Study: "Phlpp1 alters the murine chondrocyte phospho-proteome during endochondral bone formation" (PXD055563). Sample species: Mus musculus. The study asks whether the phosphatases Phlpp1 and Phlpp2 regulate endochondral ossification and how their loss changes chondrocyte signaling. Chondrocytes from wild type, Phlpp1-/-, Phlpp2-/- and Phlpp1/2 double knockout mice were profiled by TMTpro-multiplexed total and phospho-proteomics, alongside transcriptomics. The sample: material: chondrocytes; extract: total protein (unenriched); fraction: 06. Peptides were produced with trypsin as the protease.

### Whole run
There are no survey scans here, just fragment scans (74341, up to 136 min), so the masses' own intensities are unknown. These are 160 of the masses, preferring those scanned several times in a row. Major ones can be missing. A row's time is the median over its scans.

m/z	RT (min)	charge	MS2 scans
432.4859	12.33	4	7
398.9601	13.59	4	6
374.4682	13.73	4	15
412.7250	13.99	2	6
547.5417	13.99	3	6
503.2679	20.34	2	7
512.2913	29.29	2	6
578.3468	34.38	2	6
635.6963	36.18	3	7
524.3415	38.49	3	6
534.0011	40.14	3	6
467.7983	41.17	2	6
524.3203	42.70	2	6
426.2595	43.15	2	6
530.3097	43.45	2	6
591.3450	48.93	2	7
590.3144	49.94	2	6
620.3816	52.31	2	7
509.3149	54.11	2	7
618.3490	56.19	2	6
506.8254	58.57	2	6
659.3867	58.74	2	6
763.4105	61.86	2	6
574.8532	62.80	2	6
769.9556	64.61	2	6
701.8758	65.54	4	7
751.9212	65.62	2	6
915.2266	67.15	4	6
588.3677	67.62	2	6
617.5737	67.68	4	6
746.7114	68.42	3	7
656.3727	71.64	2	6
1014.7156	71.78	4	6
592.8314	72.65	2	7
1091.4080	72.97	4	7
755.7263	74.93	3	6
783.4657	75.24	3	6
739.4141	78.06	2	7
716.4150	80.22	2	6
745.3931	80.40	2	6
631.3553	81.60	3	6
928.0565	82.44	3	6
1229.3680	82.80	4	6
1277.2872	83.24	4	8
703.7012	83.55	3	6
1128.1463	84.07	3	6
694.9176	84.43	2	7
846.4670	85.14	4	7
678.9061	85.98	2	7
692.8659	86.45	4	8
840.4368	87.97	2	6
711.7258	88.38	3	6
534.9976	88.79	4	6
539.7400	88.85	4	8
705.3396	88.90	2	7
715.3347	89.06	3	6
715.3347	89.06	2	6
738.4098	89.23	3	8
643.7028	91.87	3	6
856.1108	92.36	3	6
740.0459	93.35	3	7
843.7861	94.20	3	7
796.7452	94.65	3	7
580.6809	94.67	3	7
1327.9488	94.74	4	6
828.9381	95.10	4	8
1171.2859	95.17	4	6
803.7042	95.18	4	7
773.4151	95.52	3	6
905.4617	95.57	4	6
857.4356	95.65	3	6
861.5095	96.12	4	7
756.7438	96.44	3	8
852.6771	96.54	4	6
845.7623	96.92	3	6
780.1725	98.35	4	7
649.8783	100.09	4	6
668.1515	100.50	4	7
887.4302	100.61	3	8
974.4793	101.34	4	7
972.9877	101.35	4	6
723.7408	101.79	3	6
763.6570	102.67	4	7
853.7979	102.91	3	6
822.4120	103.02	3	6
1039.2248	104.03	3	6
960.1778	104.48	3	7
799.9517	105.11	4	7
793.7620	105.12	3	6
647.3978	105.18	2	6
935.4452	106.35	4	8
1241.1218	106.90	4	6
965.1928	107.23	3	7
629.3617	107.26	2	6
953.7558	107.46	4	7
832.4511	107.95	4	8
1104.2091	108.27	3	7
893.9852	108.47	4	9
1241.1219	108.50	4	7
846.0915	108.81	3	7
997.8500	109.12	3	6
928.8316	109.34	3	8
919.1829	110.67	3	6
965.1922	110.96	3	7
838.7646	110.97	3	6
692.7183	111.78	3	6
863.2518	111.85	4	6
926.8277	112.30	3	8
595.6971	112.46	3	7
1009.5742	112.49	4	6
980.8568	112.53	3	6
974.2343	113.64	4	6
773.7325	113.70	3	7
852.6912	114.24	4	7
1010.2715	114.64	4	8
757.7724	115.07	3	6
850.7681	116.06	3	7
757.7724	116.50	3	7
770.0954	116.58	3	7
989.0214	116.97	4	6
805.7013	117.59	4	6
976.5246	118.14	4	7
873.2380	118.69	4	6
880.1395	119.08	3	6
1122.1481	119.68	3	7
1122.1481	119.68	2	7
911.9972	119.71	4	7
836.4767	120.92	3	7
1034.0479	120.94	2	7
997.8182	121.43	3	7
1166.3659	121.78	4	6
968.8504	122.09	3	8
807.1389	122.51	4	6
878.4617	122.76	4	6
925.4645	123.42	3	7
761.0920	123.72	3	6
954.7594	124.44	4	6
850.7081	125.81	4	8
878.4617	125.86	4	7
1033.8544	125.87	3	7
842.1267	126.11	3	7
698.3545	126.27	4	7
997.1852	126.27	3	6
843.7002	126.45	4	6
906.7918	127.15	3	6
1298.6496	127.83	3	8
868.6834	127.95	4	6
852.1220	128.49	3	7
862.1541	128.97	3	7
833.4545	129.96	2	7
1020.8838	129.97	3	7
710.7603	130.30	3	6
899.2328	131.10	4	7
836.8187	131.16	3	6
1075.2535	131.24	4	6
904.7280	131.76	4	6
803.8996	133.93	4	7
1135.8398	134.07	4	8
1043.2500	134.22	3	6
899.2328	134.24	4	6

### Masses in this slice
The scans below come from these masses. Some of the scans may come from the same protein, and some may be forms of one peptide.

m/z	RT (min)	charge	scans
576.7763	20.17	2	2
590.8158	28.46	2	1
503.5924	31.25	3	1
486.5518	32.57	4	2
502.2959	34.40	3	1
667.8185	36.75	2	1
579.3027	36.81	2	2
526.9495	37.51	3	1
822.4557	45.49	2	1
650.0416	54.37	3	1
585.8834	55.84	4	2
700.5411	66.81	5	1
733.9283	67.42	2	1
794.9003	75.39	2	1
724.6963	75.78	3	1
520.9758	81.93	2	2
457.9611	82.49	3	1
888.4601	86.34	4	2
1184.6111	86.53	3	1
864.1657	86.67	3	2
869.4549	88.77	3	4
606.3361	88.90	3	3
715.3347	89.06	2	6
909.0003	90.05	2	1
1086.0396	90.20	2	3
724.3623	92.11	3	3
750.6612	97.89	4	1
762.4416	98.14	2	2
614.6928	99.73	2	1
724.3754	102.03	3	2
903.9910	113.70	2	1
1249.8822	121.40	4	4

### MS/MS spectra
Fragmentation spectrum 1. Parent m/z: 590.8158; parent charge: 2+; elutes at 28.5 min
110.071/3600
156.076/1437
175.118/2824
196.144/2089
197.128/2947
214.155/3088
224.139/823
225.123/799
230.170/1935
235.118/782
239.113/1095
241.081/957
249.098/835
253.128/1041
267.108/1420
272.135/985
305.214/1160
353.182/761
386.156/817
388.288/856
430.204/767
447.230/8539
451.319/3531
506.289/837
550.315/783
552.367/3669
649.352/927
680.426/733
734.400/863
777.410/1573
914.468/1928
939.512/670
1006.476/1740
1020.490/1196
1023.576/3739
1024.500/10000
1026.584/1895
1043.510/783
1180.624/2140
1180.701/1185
Annotation: y1 = 175.118; y2-NH3 = 272.135; tag ion = 305.214; y4-NH3 = 430.204; y4 = 447.230; b2 = 506.289; b4 = 734.400; p = 1180.624
Best match: [+304.2071]-SNLDGTNR (strong)

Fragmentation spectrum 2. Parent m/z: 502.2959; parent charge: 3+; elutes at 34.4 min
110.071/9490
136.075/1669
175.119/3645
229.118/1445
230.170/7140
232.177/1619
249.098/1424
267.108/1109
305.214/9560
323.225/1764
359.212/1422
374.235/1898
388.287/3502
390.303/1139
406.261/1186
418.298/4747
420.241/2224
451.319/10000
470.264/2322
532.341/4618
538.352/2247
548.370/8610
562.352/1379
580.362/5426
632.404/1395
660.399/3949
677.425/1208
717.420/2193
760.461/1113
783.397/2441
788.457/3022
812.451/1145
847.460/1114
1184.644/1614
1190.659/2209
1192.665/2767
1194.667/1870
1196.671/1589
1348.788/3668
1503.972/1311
Annotation: imm(H) = 110.071; tag ion = 305.214; y3++ = 359.212; a1 = 390.303; b1 = 418.298; y1 = 451.319; b2 = 532.341; y2-H2O = 562.352; y2 = 580.362; a3 = 632.404; b3 = 660.399; y3 = 717.420; a4 = 760.461; b4 = 788.457
Best match: [+304.2071]-LNQQHEK[+304.2071] (very strong)

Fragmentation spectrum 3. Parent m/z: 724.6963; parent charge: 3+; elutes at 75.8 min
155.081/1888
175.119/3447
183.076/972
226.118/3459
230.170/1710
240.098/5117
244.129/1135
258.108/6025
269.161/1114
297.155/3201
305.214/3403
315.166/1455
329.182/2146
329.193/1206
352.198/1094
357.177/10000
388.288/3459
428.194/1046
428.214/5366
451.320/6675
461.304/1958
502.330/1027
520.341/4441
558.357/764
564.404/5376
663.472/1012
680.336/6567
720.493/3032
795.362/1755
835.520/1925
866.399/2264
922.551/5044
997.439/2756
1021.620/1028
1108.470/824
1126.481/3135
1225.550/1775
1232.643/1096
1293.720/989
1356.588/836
Annotation: y1 = 175.119; internal PGA = 226.118; internal PGAA = 297.155; tag ion = 305.214; internal PGAAM = 428.194; b2-H2O = 502.330; b2 = 520.341; y6 = 680.336; y7 = 795.362; y8 = 866.399; y9 = 997.439; y10-H2O = 1108.470; y10 = 1126.481; y11 = 1225.550; y12 = 1356.588
Best match: SK[+304.2071]PGAAMVEMADGYAVDR (very strong)

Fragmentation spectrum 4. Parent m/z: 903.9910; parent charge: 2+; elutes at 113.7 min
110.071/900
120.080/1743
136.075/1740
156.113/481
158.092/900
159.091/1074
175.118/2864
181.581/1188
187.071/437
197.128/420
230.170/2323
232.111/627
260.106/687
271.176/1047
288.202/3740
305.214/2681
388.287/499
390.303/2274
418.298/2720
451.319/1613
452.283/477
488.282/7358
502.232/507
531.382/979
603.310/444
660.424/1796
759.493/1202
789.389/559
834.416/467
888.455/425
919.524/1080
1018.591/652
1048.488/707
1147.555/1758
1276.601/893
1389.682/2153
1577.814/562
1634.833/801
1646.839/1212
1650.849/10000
Annotation: y1-NH3 = 158.092; imm(W) = 159.091; y1 = 175.118; internal DA = 187.071; internal VC[+57.0215]-CO = 232.111; internal VC[+57.0215] = 260.106; y2-NH3 = 271.176; y2 = 288.202; tag ion = 305.214; a1 = 390.303; b1 = 418.298; y4 = 488.282; internal LEVC[+57.0215] = 502.232; b2 = 531.382; y5 = 603.310; b3 = 660.424; b4 = 759.493; y6 = 789.389; y7 = 888.455; b5 = 919.524; b6 = 1018.591; y8 = 1048.488; y9 = 1147.555; y10 = 1276.601; y11 = 1389.682
Best match: [+304.2071]-ILEVC[+57.0215]VWDAELR (very strong)

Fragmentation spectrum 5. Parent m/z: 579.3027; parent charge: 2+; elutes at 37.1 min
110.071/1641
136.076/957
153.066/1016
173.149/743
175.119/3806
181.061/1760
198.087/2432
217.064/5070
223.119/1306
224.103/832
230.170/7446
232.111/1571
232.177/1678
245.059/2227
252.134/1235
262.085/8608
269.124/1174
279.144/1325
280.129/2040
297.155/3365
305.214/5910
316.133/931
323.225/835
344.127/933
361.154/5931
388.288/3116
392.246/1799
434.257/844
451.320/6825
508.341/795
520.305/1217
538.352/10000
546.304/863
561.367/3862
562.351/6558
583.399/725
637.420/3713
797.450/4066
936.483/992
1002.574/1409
Annotation: b2-CH4SO = 198.087; b2-NH3 = 245.059; b2 = 262.085; b3-CH4SO = 297.155; tag ion = 305.214; b3-NH3 = 344.127; b3 = 361.154; y1 = 451.320; y2 = 538.352; y3 = 637.420; y4 = 797.450
Best match: M[+15.9949]NVC[+57.0215]VSK[+304.2071] (very strong)

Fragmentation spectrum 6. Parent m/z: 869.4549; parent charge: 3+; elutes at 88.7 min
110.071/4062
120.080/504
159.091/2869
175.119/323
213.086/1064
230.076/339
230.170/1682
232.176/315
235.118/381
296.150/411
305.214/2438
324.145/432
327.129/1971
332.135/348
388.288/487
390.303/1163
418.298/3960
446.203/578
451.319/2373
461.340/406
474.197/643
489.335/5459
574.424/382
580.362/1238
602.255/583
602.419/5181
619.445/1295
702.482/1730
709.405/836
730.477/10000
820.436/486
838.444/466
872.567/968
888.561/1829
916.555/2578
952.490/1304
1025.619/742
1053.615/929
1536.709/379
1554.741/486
Annotation: imm(H) = 110.071; imm(F) = 120.080; imm(W) = 159.091; internal PD = 213.086; internal DN = 230.076; internal HP = 235.118; internal WH-CO = 296.150; tag ion = 305.214; internal WH = 324.145; internal PDN = 327.129; a1 = 390.303; b1 = 418.298; y1 = 451.319; a2 = 461.340; internal PDNF = 474.197; b2 = 489.335; a3 = 574.424; y2 = 580.362; internal PDNFQ = 602.255; b3 = 602.419; a4 = 702.482; y3 = 709.405; b4 = 730.477; y4-H2O = 820.436; y4 = 838.444; a5 = 888.561; b5 = 916.555; y5 = 952.490; a6 = 1025.619; b6 = 1053.615; y10-NH3 = 1536.709
Best match: [+304.2071]-LALQWHPDNFQNEEEK[+304.2071] (very strong)

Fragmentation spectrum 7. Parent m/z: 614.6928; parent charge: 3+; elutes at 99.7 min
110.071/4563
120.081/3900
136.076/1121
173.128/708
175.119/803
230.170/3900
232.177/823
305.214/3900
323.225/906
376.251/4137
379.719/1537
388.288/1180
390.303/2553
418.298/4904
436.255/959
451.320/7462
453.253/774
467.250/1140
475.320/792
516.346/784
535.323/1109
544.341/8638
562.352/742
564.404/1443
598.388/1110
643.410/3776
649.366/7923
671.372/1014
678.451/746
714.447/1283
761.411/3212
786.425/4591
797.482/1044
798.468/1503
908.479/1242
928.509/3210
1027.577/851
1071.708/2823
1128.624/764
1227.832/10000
Annotation: imm(F) = 120.081; tag ion = 305.214; b1 = 376.251; y1 = 451.320; y2 = 564.404; b6 = 761.411; b7 = 908.479
Best match: [+304.2071]-AEAGAGFLEQLK[+304.2071] (strong)

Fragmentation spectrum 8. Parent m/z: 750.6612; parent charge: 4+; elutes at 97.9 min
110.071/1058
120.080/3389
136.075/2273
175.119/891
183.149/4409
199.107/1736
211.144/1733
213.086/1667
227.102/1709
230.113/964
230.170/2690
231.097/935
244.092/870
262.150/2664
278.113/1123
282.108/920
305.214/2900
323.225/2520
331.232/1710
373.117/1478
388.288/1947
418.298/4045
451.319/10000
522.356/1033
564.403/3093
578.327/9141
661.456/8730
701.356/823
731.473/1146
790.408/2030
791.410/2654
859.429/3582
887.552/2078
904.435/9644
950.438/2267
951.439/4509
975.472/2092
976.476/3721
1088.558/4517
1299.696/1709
Annotation: imm(F) = 120.080; imm(Y) = 136.075; tag ion = 305.214; y3++ = 331.232; y1 = 451.319; y2 = 564.403; y3 = 661.456; b4 = 731.473; y5 = 887.552
Best match: NALK[+304.2071]QETEVELYNEFPEPIK[+304.2071] (strong)

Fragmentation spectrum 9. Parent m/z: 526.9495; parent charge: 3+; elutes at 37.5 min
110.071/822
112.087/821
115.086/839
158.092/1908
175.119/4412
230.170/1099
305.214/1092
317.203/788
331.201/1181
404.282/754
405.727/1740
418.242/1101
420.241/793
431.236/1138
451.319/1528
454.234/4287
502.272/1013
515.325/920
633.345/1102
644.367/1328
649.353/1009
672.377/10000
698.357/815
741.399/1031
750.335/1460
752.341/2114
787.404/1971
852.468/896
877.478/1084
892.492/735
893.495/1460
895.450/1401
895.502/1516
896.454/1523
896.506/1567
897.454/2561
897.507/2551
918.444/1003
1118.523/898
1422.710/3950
Annotation: imm(R-NH3) = 112.087; y1-NH3 = 158.092; y1 = 175.119; tag ion = 305.214; b3++ = 331.201; y4 = 431.236; b5++ = 454.234; y5 = 502.272; b2-NH3 = 515.325; b3-NH3 = 644.367; y7 = 672.377; y8 = 787.404; y9 = 918.444; y11 = 1118.523
Best match: [+304.2071]-RAEMN[+0.9840]GLAAQGR (very strong)

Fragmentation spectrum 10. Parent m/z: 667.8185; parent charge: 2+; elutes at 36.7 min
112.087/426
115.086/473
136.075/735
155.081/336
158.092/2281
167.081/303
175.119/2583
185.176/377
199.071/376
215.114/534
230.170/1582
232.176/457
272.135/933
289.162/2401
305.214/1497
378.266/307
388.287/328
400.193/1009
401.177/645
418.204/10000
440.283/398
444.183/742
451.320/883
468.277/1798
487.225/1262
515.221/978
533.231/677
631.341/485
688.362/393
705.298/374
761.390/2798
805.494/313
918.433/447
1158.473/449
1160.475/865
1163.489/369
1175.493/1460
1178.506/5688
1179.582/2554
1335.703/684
Annotation: imm(R-NH3) = 112.087; imm(Y) = 136.075; y1-NH3 = 158.092; y1 = 175.119; y2-NH3 = 215.114; y3-NH3 = 272.135; y3 = 289.162; tag ion = 305.214; y4-H2O = 400.193; y4-NH3 = 401.177; y4 = 418.204; a1 = 440.283; b1 = 468.277; y5-H2O = 515.221; y5 = 533.231; b2 = 631.341; b3 = 688.362
Best match: [+304.2071]-YYGGGN[+0.9840]EGGR (very strong)

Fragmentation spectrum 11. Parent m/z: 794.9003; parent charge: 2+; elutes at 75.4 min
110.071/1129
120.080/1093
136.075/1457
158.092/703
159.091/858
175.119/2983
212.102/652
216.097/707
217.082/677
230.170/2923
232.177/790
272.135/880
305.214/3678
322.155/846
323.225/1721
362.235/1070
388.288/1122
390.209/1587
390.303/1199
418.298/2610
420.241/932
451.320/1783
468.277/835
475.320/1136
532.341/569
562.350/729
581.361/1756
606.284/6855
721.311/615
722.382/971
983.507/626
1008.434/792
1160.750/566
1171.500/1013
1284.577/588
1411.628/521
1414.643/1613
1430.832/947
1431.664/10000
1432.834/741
Annotation: imm(Y) = 136.075; y1-NH3 = 158.092; imm(W) = 159.091; y1 = 175.119; y2-NH3 = 272.135; tag ion = 305.214; y3 = 390.209; a1 = 390.303; b1 = 418.298; b2 = 581.361; y5 = 606.284; y6 = 721.311; b5 = 983.507; y8 = 1008.434; y9 = 1171.500
Best match: [+304.2071]-LYWTDSETNR (very strong)

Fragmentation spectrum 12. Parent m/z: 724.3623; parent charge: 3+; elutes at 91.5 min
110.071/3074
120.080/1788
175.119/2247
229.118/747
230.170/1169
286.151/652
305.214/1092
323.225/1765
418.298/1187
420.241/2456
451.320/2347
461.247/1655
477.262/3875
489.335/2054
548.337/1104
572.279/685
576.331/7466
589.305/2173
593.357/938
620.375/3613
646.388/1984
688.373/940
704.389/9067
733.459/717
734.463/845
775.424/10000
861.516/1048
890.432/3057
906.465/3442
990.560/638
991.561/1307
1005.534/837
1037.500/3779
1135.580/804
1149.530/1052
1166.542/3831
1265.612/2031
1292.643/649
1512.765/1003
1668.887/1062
Annotation: imm(F) = 120.080; y1 = 175.119; internal VE = 229.118; y2-NH3 = 286.151; tag ion = 305.214; b1 = 420.241; y4 = 461.247; b2 = 477.262; a3 = 548.337; y5-NH3 = 572.279; b3 = 576.331; y5 = 589.305; y6 = 688.373; b4 = 704.389; b5 = 775.424; y8 = 890.432; b6 = 906.465; b7 = 1005.534; y9 = 1037.500; y10 = 1166.542; y11 = 1265.612
Best match: [+304.2071]-N[+0.9840]GVQAMVEFDSVQSAQR (very strong)

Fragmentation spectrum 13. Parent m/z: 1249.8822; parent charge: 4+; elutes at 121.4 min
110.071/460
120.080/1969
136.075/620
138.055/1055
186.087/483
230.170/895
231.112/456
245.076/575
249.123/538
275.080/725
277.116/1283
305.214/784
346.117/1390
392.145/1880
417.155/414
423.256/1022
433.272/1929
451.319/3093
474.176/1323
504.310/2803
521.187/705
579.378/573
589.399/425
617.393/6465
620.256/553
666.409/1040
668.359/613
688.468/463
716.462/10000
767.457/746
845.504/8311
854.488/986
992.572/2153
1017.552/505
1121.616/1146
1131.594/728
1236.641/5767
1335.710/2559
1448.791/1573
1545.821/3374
Annotation: imm(H) = 110.071; imm(F) = 120.080; imm(Y) = 136.075; internal NA = 186.087; internal ED = 245.076; internal EF-CO = 249.123; internal C[+57.0215]N = 275.080; internal EF = 277.116; tag ion = 305.214; internal AC[+57.0215]N = 346.117; internal FED = 392.145; internal AC[+57.0215]NA = 417.155; b1 = 433.272; y1 = 451.319; b2 = 504.310; internal EFED = 521.187; y2 = 579.378; a3 = 589.399; b3 = 617.393; y3 = 666.409; a4 = 688.468; b4 = 716.462; y4 = 767.457; b5 = 845.504; y5 = 854.488; b6 = 992.572; y6 = 1017.552; b7 = 1121.616; y7 = 1131.594; b8 = 1236.641; b9 = 1335.710; b10 = 1448.791; y11 = 1545.821
Best match: [+304.2071]-QALVEFEDVLGAC[+57.0215]NAVNYAADNQIYIAGHPAFVNYSTSQK[+304.2071] (strong)

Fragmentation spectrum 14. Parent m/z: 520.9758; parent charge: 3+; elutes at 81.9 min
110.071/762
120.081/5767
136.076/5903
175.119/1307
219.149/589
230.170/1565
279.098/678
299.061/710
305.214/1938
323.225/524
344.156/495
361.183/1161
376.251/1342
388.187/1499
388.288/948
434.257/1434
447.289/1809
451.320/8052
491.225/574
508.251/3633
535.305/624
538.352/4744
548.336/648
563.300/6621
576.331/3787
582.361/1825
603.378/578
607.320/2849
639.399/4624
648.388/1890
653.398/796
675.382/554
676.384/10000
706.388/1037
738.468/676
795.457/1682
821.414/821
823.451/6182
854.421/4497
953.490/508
Annotation: imm(F) = 120.081; tag ion = 305.214; b1 = 434.257; y1 = 451.320; a2 = 535.305; y2 = 538.352; b2 = 563.300; y3 = 639.399; a3 = 648.388; b3 = 676.384; y4 = 738.468; a4 = 795.457; b4 = 823.451
Best match: [+304.2071]-EELFVTSK[+304.2071] (very strong)

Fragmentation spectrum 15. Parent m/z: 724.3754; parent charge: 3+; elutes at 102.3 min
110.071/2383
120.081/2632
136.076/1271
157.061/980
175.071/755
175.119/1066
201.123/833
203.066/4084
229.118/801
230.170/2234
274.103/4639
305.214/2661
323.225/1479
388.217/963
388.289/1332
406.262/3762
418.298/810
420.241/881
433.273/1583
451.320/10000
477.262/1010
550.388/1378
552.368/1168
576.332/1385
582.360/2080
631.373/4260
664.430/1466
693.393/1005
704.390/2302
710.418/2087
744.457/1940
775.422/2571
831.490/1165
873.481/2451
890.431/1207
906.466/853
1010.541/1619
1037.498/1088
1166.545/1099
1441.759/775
Annotation: imm(H) = 110.071; imm(F) = 120.081; imm(Y) = 136.076; a2 = 175.071; b2 = 203.066; b3 = 274.103; tag ion = 305.214; y1 = 451.320; y2 = 582.360; y3-NH3 = 693.393; y3 = 710.418; y4 = 873.481; y5 = 1010.541; y9 = 1441.759
Best match: SDALETLGFLNHYQMK[+304.2071] (very strong)

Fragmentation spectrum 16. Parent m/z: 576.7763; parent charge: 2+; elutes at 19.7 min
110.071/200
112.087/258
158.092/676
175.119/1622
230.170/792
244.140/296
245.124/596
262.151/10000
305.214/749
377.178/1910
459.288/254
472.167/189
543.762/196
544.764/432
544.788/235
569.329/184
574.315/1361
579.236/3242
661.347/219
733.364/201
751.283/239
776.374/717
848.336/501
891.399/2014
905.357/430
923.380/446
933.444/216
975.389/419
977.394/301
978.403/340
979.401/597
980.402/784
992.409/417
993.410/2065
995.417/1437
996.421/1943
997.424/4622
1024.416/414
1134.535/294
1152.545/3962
Annotation: imm(R-NH3) = 112.087; y1-NH3 = 158.092; y1 = 175.119; y2-H2O = 244.140; y2-NH3 = 245.124; y2 = 262.151; tag ion = 305.214; y3 = 377.178; b2 = 459.288; b3 = 574.315; y5 = 579.236; b4 = 661.347; y7 = 751.283; b5 = 776.374; b6 = 891.399; p = 1152.545
Best match: [+304.2071]-PGDSDDSR (very strong)

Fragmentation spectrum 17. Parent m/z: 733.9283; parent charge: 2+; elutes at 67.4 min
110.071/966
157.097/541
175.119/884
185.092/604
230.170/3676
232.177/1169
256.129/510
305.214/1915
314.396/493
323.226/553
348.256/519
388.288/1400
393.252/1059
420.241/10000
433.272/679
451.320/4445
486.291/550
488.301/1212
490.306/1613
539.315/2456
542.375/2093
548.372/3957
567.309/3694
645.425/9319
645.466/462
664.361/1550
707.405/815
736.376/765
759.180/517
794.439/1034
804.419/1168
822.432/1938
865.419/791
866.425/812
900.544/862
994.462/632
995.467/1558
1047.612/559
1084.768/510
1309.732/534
Annotation: internal SP-CO = 157.097; internal SP = 185.092; internal PAS = 256.129; tag ion = 305.214; b1 = 420.241; y1 = 451.320; a2 = 539.315; y2 = 548.372; b2 = 567.309; y3 = 645.425; b3 = 664.361; a5 = 794.439; b5-H2O = 804.419; b5 = 822.432; y6 = 900.544; y7 = 1047.612
Best match: [+304.2071]-DFPASPPK[+304.2071] (very strong)

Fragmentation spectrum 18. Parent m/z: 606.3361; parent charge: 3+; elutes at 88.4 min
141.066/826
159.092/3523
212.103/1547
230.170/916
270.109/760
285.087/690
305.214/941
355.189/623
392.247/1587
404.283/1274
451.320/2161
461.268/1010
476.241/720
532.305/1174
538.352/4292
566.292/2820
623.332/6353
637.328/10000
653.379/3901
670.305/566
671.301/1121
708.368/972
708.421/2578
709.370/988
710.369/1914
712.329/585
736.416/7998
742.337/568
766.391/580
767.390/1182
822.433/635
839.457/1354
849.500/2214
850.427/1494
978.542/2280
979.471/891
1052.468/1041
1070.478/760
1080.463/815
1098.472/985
Annotation: imm(W) = 159.092; tag ion = 305.214; b1 = 392.247; y1 = 451.320; b2-H2O = 461.268; y5-NH3++ = 476.241; y2 = 538.352; b4 = 623.332; y3 = 653.379; a5 = 708.421; b5 = 736.416; y4-NH3 = 822.433; y4 = 839.457; b6 = 849.500; b7 = 978.542
Best match: [+304.2071]-SSSGLLEWDSK[+304.2071] (very strong)

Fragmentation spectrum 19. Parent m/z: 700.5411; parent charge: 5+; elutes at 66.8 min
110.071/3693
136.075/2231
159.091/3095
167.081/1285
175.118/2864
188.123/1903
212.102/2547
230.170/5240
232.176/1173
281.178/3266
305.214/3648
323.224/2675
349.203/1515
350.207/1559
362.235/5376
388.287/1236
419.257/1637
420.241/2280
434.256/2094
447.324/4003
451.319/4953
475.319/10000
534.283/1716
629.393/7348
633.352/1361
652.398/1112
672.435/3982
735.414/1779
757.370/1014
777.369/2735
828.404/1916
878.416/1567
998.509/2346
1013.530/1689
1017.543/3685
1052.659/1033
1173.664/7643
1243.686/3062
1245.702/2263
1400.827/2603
Annotation: imm(Y) = 136.075; imm(W) = 159.091; y1 = 175.118; tag ion = 305.214; b1 = 419.257; b2 = 534.283; b4 = 777.369; b5 = 878.416; y8 = 1173.664
Best match: [+304.2071]-NDQDTWDYTNPNLSGQGDPGSNPNK[+304.2071]R (weak)

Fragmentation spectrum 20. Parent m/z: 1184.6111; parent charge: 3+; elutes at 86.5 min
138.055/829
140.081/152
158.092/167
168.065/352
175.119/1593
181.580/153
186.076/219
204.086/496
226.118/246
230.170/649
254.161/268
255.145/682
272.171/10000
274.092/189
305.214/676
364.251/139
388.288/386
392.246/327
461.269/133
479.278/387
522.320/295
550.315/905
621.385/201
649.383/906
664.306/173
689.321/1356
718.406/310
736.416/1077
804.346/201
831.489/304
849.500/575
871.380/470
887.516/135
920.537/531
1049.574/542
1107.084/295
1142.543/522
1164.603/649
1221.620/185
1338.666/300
Annotation: y1-NH3 = 158.092; y1 = 175.119; internal PQ = 226.118; y2-H2O = 254.161; y2-NH3 = 255.145; y2 = 272.171; tag ion = 305.214; a1 = 364.251; b1 = 392.246; b2-H2O = 461.269; b2 = 479.278; a3 = 522.320; b3 = 550.315; a4 = 621.385; b4 = 649.383; y7 = 689.321; b5-H2O = 718.406; b5 = 736.416; y8 = 804.346; b6-H2O = 831.489; b6 = 849.500; b7 = 920.537; b8 = 1049.574; y11 = 1142.543; y13 = 1338.666
Best match: [+304.2071]-SSAVSLAENGVMAEEK[+304.2071]PVPQLN[+0.9840]GSTGDPR as its M+2 isotope (strong)

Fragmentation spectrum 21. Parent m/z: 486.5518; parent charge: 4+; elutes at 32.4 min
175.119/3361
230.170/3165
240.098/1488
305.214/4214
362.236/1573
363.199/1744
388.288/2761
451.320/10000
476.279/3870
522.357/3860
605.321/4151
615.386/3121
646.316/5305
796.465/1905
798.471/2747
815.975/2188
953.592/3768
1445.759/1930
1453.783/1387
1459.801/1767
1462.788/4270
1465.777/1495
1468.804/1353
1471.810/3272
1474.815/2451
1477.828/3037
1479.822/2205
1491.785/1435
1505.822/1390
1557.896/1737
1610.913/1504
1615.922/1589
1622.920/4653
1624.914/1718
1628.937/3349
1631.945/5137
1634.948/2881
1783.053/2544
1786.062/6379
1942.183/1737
Annotation: y1 = 175.119; tag ion = 305.214; y3 = 363.199; y6 = 646.316
Best match: [+304.2071]-K[+304.2071]QK[+304.2071]PGETSR (strong)

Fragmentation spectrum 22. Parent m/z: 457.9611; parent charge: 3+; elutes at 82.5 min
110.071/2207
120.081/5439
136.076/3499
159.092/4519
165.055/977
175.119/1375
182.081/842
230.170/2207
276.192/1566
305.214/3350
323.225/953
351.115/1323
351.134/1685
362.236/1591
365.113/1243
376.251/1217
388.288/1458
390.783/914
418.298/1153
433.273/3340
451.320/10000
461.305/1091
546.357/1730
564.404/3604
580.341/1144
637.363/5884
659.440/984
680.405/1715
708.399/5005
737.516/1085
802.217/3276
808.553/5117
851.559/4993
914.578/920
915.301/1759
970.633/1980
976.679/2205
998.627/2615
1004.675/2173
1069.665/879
Annotation: imm(F) = 120.081; tag ion = 305.214; b1 = 362.236; b2 = 433.273; y1 = 451.320; y2 = 564.404; b3 = 580.341; b4 = 637.363; a5 = 680.405; b5 = 708.399
Best match: [+304.2071]-GAFGAVIK[+304.2071] as its M+1 isotope (very strong)

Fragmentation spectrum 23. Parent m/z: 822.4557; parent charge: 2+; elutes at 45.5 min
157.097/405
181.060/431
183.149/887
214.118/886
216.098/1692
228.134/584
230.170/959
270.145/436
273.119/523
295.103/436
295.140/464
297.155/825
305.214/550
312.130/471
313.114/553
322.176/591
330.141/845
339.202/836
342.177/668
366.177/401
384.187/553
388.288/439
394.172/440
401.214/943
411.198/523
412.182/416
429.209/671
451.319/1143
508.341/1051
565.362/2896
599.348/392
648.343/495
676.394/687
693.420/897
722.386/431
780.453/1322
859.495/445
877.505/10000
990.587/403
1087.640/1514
Annotation: internal GV = 157.097; internal GGV = 214.118; b2 = 216.098; internal VQ = 228.134; b3 = 273.119; tag ion = 305.214; b4-H2O = 312.130; b4-NH3 = 313.114; b4 = 330.141; internal QPI = 339.202; internal QGGV = 342.177; a5 = 401.214; b5-H2O = 411.198; b5-NH3 = 412.182; b5 = 429.209; y1 = 451.319; y2 = 508.341; y3 = 565.362; y9-H2O++ = 599.348; y4-NH3 = 676.394; y4 = 693.420; y5 = 780.453; y6-H2O = 859.495; y6 = 877.505; y7 = 990.587; y8 = 1087.640
Best match: SQGGVQPIPSQGGK[+304.2071] (very strong)

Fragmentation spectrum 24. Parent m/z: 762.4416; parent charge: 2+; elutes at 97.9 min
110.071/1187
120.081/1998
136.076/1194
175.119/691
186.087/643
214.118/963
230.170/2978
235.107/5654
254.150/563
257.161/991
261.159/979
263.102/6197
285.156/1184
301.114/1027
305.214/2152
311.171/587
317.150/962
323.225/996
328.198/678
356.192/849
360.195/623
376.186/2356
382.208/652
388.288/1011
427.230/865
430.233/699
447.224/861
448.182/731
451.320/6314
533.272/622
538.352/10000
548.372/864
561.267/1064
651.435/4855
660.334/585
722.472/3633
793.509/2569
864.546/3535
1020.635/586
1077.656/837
Annotation: imm(F) = 120.081; internal AGG = 186.087; internal GGV = 214.118; a2 = 235.107; internal FL = 261.159; b2 = 263.102; internal AGGV = 285.156; tag ion = 305.214; b3 = 376.186; b4 = 447.224; y1 = 451.320; a6 = 533.272; y2 = 538.352; b6 = 561.267; y3 = 651.435; b7 = 660.334; y4 = 722.472; y5 = 793.509; y6 = 864.546; y8 = 1020.635; y9 = 1077.656
Best match: DFLAGGVAAAISK[+304.2071] (very strong)

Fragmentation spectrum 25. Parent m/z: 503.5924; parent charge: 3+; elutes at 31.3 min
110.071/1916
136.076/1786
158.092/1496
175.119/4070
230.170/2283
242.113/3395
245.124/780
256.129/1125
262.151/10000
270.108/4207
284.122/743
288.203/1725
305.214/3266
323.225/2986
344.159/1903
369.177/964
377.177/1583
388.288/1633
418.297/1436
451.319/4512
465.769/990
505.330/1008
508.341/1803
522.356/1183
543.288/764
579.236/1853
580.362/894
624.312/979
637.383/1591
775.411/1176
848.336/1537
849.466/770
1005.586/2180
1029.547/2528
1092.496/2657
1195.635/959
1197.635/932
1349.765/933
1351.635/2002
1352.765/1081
Relative to scan 16, this peptide measures about 356.22 Da heavier. The peaks in common include scan 16's y1, y2, y3 and y5.
Annotation: y1-NH3 = 158.092; y1 = 175.119; y2-NH3 = 245.124; y2 = 262.151; internal PGD = 270.108; tag ion = 305.214; y3 = 377.177; b1 = 418.297; b6++ = 465.769; b2 = 505.330; y5 = 579.236; b9++ = 624.312; y8 = 848.336
Best match: [+304.2071]-ISRPGDSDDSR (very strong)

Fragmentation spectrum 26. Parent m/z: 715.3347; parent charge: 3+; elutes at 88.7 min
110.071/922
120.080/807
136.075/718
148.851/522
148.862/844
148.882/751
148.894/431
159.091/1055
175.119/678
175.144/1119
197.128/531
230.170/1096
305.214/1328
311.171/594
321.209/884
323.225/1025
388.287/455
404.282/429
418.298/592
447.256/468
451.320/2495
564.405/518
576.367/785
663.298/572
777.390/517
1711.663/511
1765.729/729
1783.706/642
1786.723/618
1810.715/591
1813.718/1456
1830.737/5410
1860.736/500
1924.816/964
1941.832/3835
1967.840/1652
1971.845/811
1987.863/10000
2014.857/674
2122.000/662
Annotation: none made
Best match: no reliable match

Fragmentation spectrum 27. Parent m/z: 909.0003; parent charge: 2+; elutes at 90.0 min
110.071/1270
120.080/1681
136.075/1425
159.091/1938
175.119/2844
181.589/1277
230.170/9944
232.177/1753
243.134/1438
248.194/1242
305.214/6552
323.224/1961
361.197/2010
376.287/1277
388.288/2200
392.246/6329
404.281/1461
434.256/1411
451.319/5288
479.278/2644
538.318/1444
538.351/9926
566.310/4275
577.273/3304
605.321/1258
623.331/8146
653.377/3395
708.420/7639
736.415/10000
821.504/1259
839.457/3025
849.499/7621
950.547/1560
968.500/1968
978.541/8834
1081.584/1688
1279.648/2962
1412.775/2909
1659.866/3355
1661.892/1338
Same neutral mass as scan 18, at another charge, but 2 min later. Shared peaks include that scan's b4, b5, b6, b7, y1, y2, y3 and y4.
Annotation: imm(W) = 159.091; internal LE = 243.134; tag ion = 305.214; b1 = 392.246; y1 = 451.319; b2 = 479.278; a3 = 538.318; y2 = 538.351; b3 = 566.310; b4-H2O = 605.321; b4 = 623.331; y3 = 653.377; a5 = 708.420; b5 = 736.415; a6 = 821.504; y4 = 839.457; b6 = 849.499; a7 = 950.547; y5 = 968.500; b7 = 978.541; y6 = 1081.584; b9 = 1279.648
Best match: [+304.2071]-SSSGLLEWDSK[+304.2071] (very strong)

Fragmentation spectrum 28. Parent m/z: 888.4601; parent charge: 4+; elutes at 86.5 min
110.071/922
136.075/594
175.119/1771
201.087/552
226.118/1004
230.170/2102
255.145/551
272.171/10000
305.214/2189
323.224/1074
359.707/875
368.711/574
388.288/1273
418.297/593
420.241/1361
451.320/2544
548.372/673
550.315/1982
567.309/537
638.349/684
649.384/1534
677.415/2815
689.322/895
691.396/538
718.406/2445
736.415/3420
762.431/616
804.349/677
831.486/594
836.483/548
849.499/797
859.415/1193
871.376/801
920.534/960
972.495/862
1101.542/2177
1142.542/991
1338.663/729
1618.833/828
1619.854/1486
Annotation: y1 = 175.119; internal AE = 201.087; internal PQ = 226.118; y2-NH3 = 255.145; y2 = 272.171; tag ion = 305.214; b3 = 550.315; b4 = 649.384; y7 = 689.322; internal EEK[+304.2071] = 691.396; b5-H2O = 718.406; b5 = 736.415; internal AEEK[+304.2071] = 762.431; y8 = 804.349; b6-H2O = 831.486; b6 = 849.499; b7 = 920.534; y11 = 1142.542; y13 = 1338.663
Best match: [+304.2071]-SSAVSLAENGVMAEEK[+304.2071]PVPQLN[+0.9840]GSTGDPR as its M+1 isotope (strong)

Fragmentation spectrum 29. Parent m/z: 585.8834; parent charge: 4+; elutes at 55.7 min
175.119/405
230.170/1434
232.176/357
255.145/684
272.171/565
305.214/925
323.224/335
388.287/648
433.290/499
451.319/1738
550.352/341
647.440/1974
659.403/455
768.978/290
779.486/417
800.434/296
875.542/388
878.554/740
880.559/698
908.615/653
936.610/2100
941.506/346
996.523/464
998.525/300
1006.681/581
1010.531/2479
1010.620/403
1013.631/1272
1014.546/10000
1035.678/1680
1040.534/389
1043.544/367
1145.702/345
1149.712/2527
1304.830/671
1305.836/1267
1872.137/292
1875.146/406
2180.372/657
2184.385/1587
Annotation: tag ion = 305.214; b2++ = 433.290; y1 = 451.319; y3 = 647.440; internal PEK[+304.2071] = 659.403; a3 = 908.615; b3 = 936.610; b4 = 1035.678; y6 = 1305.836
Best match: [+304.2071]-K[+304.2071]QAVPEK[+304.2071]PVK[+304.2071] (very strong)

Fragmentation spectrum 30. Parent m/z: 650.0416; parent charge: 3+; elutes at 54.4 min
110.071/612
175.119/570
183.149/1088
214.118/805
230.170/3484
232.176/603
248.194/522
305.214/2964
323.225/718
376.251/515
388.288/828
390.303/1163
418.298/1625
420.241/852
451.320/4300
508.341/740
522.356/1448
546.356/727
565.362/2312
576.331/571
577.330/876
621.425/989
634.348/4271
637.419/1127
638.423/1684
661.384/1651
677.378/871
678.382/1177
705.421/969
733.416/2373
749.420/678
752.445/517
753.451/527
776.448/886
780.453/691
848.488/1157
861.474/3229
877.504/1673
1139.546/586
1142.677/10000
Against scan 23, this peptide measures about 304.21 Da heavier. Shared peaks include that scan's y1, y2, y3, y5 and y6. Moved by the same mass: scan 23's b3 to 577.330, b4 to 634.348, b5 to 733.416.
Annotation: internal GGV = 214.118; tag ion = 305.214; y1 = 451.320; y2 = 508.341; y3 = 565.362; b3 = 577.330; b4 = 634.348; a5 = 705.421; b5 = 733.416; y5 = 780.453; b6 = 861.474; y6 = 877.504
Best match: [+304.2071]-SQGGVQPIPSQGGK[+304.2071] (very strong)
Probably mixed in: [+304.2071]-DGVTVAK[+304.2071] (2+, m/z 649.40): y2 = 522.356; b3 = 576.331; y3 = 621.425; b4 = 677.378; b5 = 776.448

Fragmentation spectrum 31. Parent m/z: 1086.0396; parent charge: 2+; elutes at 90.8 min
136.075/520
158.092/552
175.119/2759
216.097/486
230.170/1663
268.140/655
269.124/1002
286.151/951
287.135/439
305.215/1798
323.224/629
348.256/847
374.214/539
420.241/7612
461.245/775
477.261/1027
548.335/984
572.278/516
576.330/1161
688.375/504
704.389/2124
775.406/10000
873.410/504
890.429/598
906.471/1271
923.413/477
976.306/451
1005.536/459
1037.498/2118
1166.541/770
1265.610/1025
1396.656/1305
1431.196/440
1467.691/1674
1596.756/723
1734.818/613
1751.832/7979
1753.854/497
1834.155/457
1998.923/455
The same neutral mass as scan 12, in a different charge state. Shared peaks include that scan's b7, y1, y4, y6, y8, y9, y10 and y11.
Annotation: y1-NH3 = 158.092; y1 = 175.119; internal QS = 216.097; internal QSA-H2O = 269.124; y2-NH3 = 286.151; internal QSA = 287.135; tag ion = 305.215; y3 = 374.214; b1 = 420.241; y4 = 461.245; b2 = 477.261; a3 = 548.335; y5-NH3 = 572.278; b3 = 576.330; y6 = 688.375; b4 = 704.389; y7 = 775.406; y8-NH3 = 873.410; y8 = 890.429; b6 = 906.471; b7 = 1005.536; y9 = 1037.498; y10 = 1166.541; y11 = 1265.610; y13 = 1467.691; y16-NH3 = 1734.818; y16 = 1751.832
Best match: [+304.2071]-N[+0.9840]GVQAMVEFDSVQSAQR (very strong)

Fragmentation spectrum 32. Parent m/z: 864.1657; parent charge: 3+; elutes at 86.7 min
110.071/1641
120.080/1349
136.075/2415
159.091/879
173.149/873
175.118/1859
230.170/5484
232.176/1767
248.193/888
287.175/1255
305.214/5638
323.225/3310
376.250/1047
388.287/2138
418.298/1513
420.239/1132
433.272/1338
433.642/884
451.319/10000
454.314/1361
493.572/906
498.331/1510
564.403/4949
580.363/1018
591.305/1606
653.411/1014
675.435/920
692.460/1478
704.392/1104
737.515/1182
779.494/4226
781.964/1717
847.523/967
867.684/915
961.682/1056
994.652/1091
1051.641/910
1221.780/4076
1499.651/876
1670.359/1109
Annotation: imm(W) = 159.091; tag ion = 305.214; y1 = 451.319; b3++ = 454.314; y2 = 564.403; y3-NH3 = 675.435; y3 = 692.460; b1 = 737.515; y4 = 779.494; b4 = 994.652; b6 = 1221.780
Best match: [+304.2071]-K[+304.2071]GISLNM[+15.9949]EQWSQLK[+304.2071] (very strong)

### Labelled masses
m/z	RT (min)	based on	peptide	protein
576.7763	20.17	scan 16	[+304.2071]-PGDSDDSR	Hnrnpl
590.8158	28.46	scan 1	[+304.2071]-SNLDGTNR	Lrp6
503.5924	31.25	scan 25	[+304.2071]-ISRPGDSDDSR	Hnrnpl
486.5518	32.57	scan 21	[+304.2071]-K[+304.2071]QK[+304.2071]PGETSR	Sub1
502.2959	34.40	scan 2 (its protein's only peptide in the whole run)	[+304.2071]-LNQQHEK[+304.2071]	Orc2 (rests on one peptide)
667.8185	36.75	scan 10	[+304.2071]-YYGGGN[+0.9840]EGGR	Hnrnpl
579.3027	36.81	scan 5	M[+15.9949]NVC[+57.0215]VSK[+304.2071]	Hnrnpl
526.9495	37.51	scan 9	[+304.2071]-RAEMN[+0.9840]GLAAQGR	Aldoc
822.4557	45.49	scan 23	SQGGVQPIPSQGGK[+304.2071]	FAM120A
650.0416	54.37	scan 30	[+304.2071]-SQGGVQPIPSQGGK[+304.2071]	FAM120A
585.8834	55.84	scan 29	[+304.2071]-K[+304.2071]QAVPEK[+304.2071]PVK[+304.2071]	Sub1
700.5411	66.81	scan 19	[+304.2071]-NDQDTWDYTNPNLSGQGDPGSNPNK[+304.2071]R (uncertain)	Hnrnpl, if the peptide is right
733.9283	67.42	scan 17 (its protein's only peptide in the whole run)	[+304.2071]-DFPASPPK[+304.2071]	Ube2s (rests on one peptide)
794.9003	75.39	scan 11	[+304.2071]-LYWTDSETNR	Lrp6 (or a close relative)
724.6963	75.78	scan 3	SK[+304.2071]PGAAMVEMADGYAVDR	Hnrnpl
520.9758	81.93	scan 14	[+304.2071]-EELFVTSK[+304.2071]	Akr1a1
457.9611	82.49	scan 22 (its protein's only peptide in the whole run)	[+304.2071]-GAFGAVIK[+304.2071] as its M+1 isotope	Eif2ak4 (rests on one peptide)
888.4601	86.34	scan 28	[+304.2071]-SSAVSLAENGVMAEEK[+304.2071]PVPQLN[+0.9840]GSTGDPR as its M+1 isotope	FAM120A
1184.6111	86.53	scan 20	[+304.2071]-SSAVSLAENGVMAEEK[+304.2071]PVPQLN[+0.9840]GSTGDPR as its M+2 isotope	FAM120A
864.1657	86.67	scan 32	[+304.2071]-K[+304.2071]GISLNM[+15.9949]EQWSQLK[+304.2071]	Sub1
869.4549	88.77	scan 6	[+304.2071]-LALQWHPDNFQNEEEK[+304.2071]	Dnajc3
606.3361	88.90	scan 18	[+304.2071]-SSSGLLEWDSK[+304.2071]	Hnrnpl
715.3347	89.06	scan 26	unlabelled	-
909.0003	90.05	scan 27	[+304.2071]-SSSGLLEWDSK[+304.2071]	Hnrnpl
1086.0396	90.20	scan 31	[+304.2071]-N[+0.9840]GVQAMVEFDSVQSAQR	Hnrnpl
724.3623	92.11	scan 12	[+304.2071]-N[+0.9840]GVQAMVEFDSVQSAQR	Hnrnpl
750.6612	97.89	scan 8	NALK[+304.2071]QETEVELYNEFPEPIK[+304.2071]	Rab7a
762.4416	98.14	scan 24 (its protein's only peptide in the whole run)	DFLAGGVAAAISK[+304.2071]	Slc25a5 (rests on one peptide)
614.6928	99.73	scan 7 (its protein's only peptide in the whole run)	[+304.2071]-AEAGAGFLEQLK[+304.2071]	St7 (rests on one peptide)
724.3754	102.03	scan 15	SDALETLGFLNHYQMK[+304.2071]	Hnrnpl
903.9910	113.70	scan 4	[+304.2071]-ILEVC[+57.0215]VWDAELR	Dnajc3
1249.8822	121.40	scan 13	[+304.2071]-QALVEFEDVLGAC[+57.0215]NAVNYAADNQIYIAGHPAFVNYSTSQK[+304.2071]	Hnrnpl

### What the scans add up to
- Scans 1 and 11: 2 peptides of Low-density lipoprotein receptor-related protein 6 (Lrp6, O88572). These scans cover residues 109-118 and 209-216 of its 1613 residues. 1 of the peptides could also come from a close relative.
- Scans 3, 5, 10, 12, 13, 15, 16, 18, 25, 27 and 31: 9 peptides of Heterogeneous nuclear ribonucleoprotein L (Hnrnpl, Q8R081). These scans cover residues 47-56, 136-186, 227-243, 414-431, 446-452 and 539-565 of its 586 residues. Scan 19 may belong here too.
- Scans 4 and 6: 2 peptides of DnaJ homolog subfamily C member 3 (Dnajc3, Q91YW3). These scans cover residues 180-191 and 417-432 of its 504 residues.
- Scans 20, 23, 28 and 30: 2 peptides of Constitutive coactivator of PPAR-gamma-like protein 1 (FAM120A, Q6A0A9). These scans cover residues 931-944 and 1038-1066 of its 1112 residues.
- Scans 21, 29 and 32: 3 peptides of Activated RNA polymerase II transcriptional coactivator p15 (Sub1, P11031). These scans cover residues 29-47 and 101-114 of its 127 residues.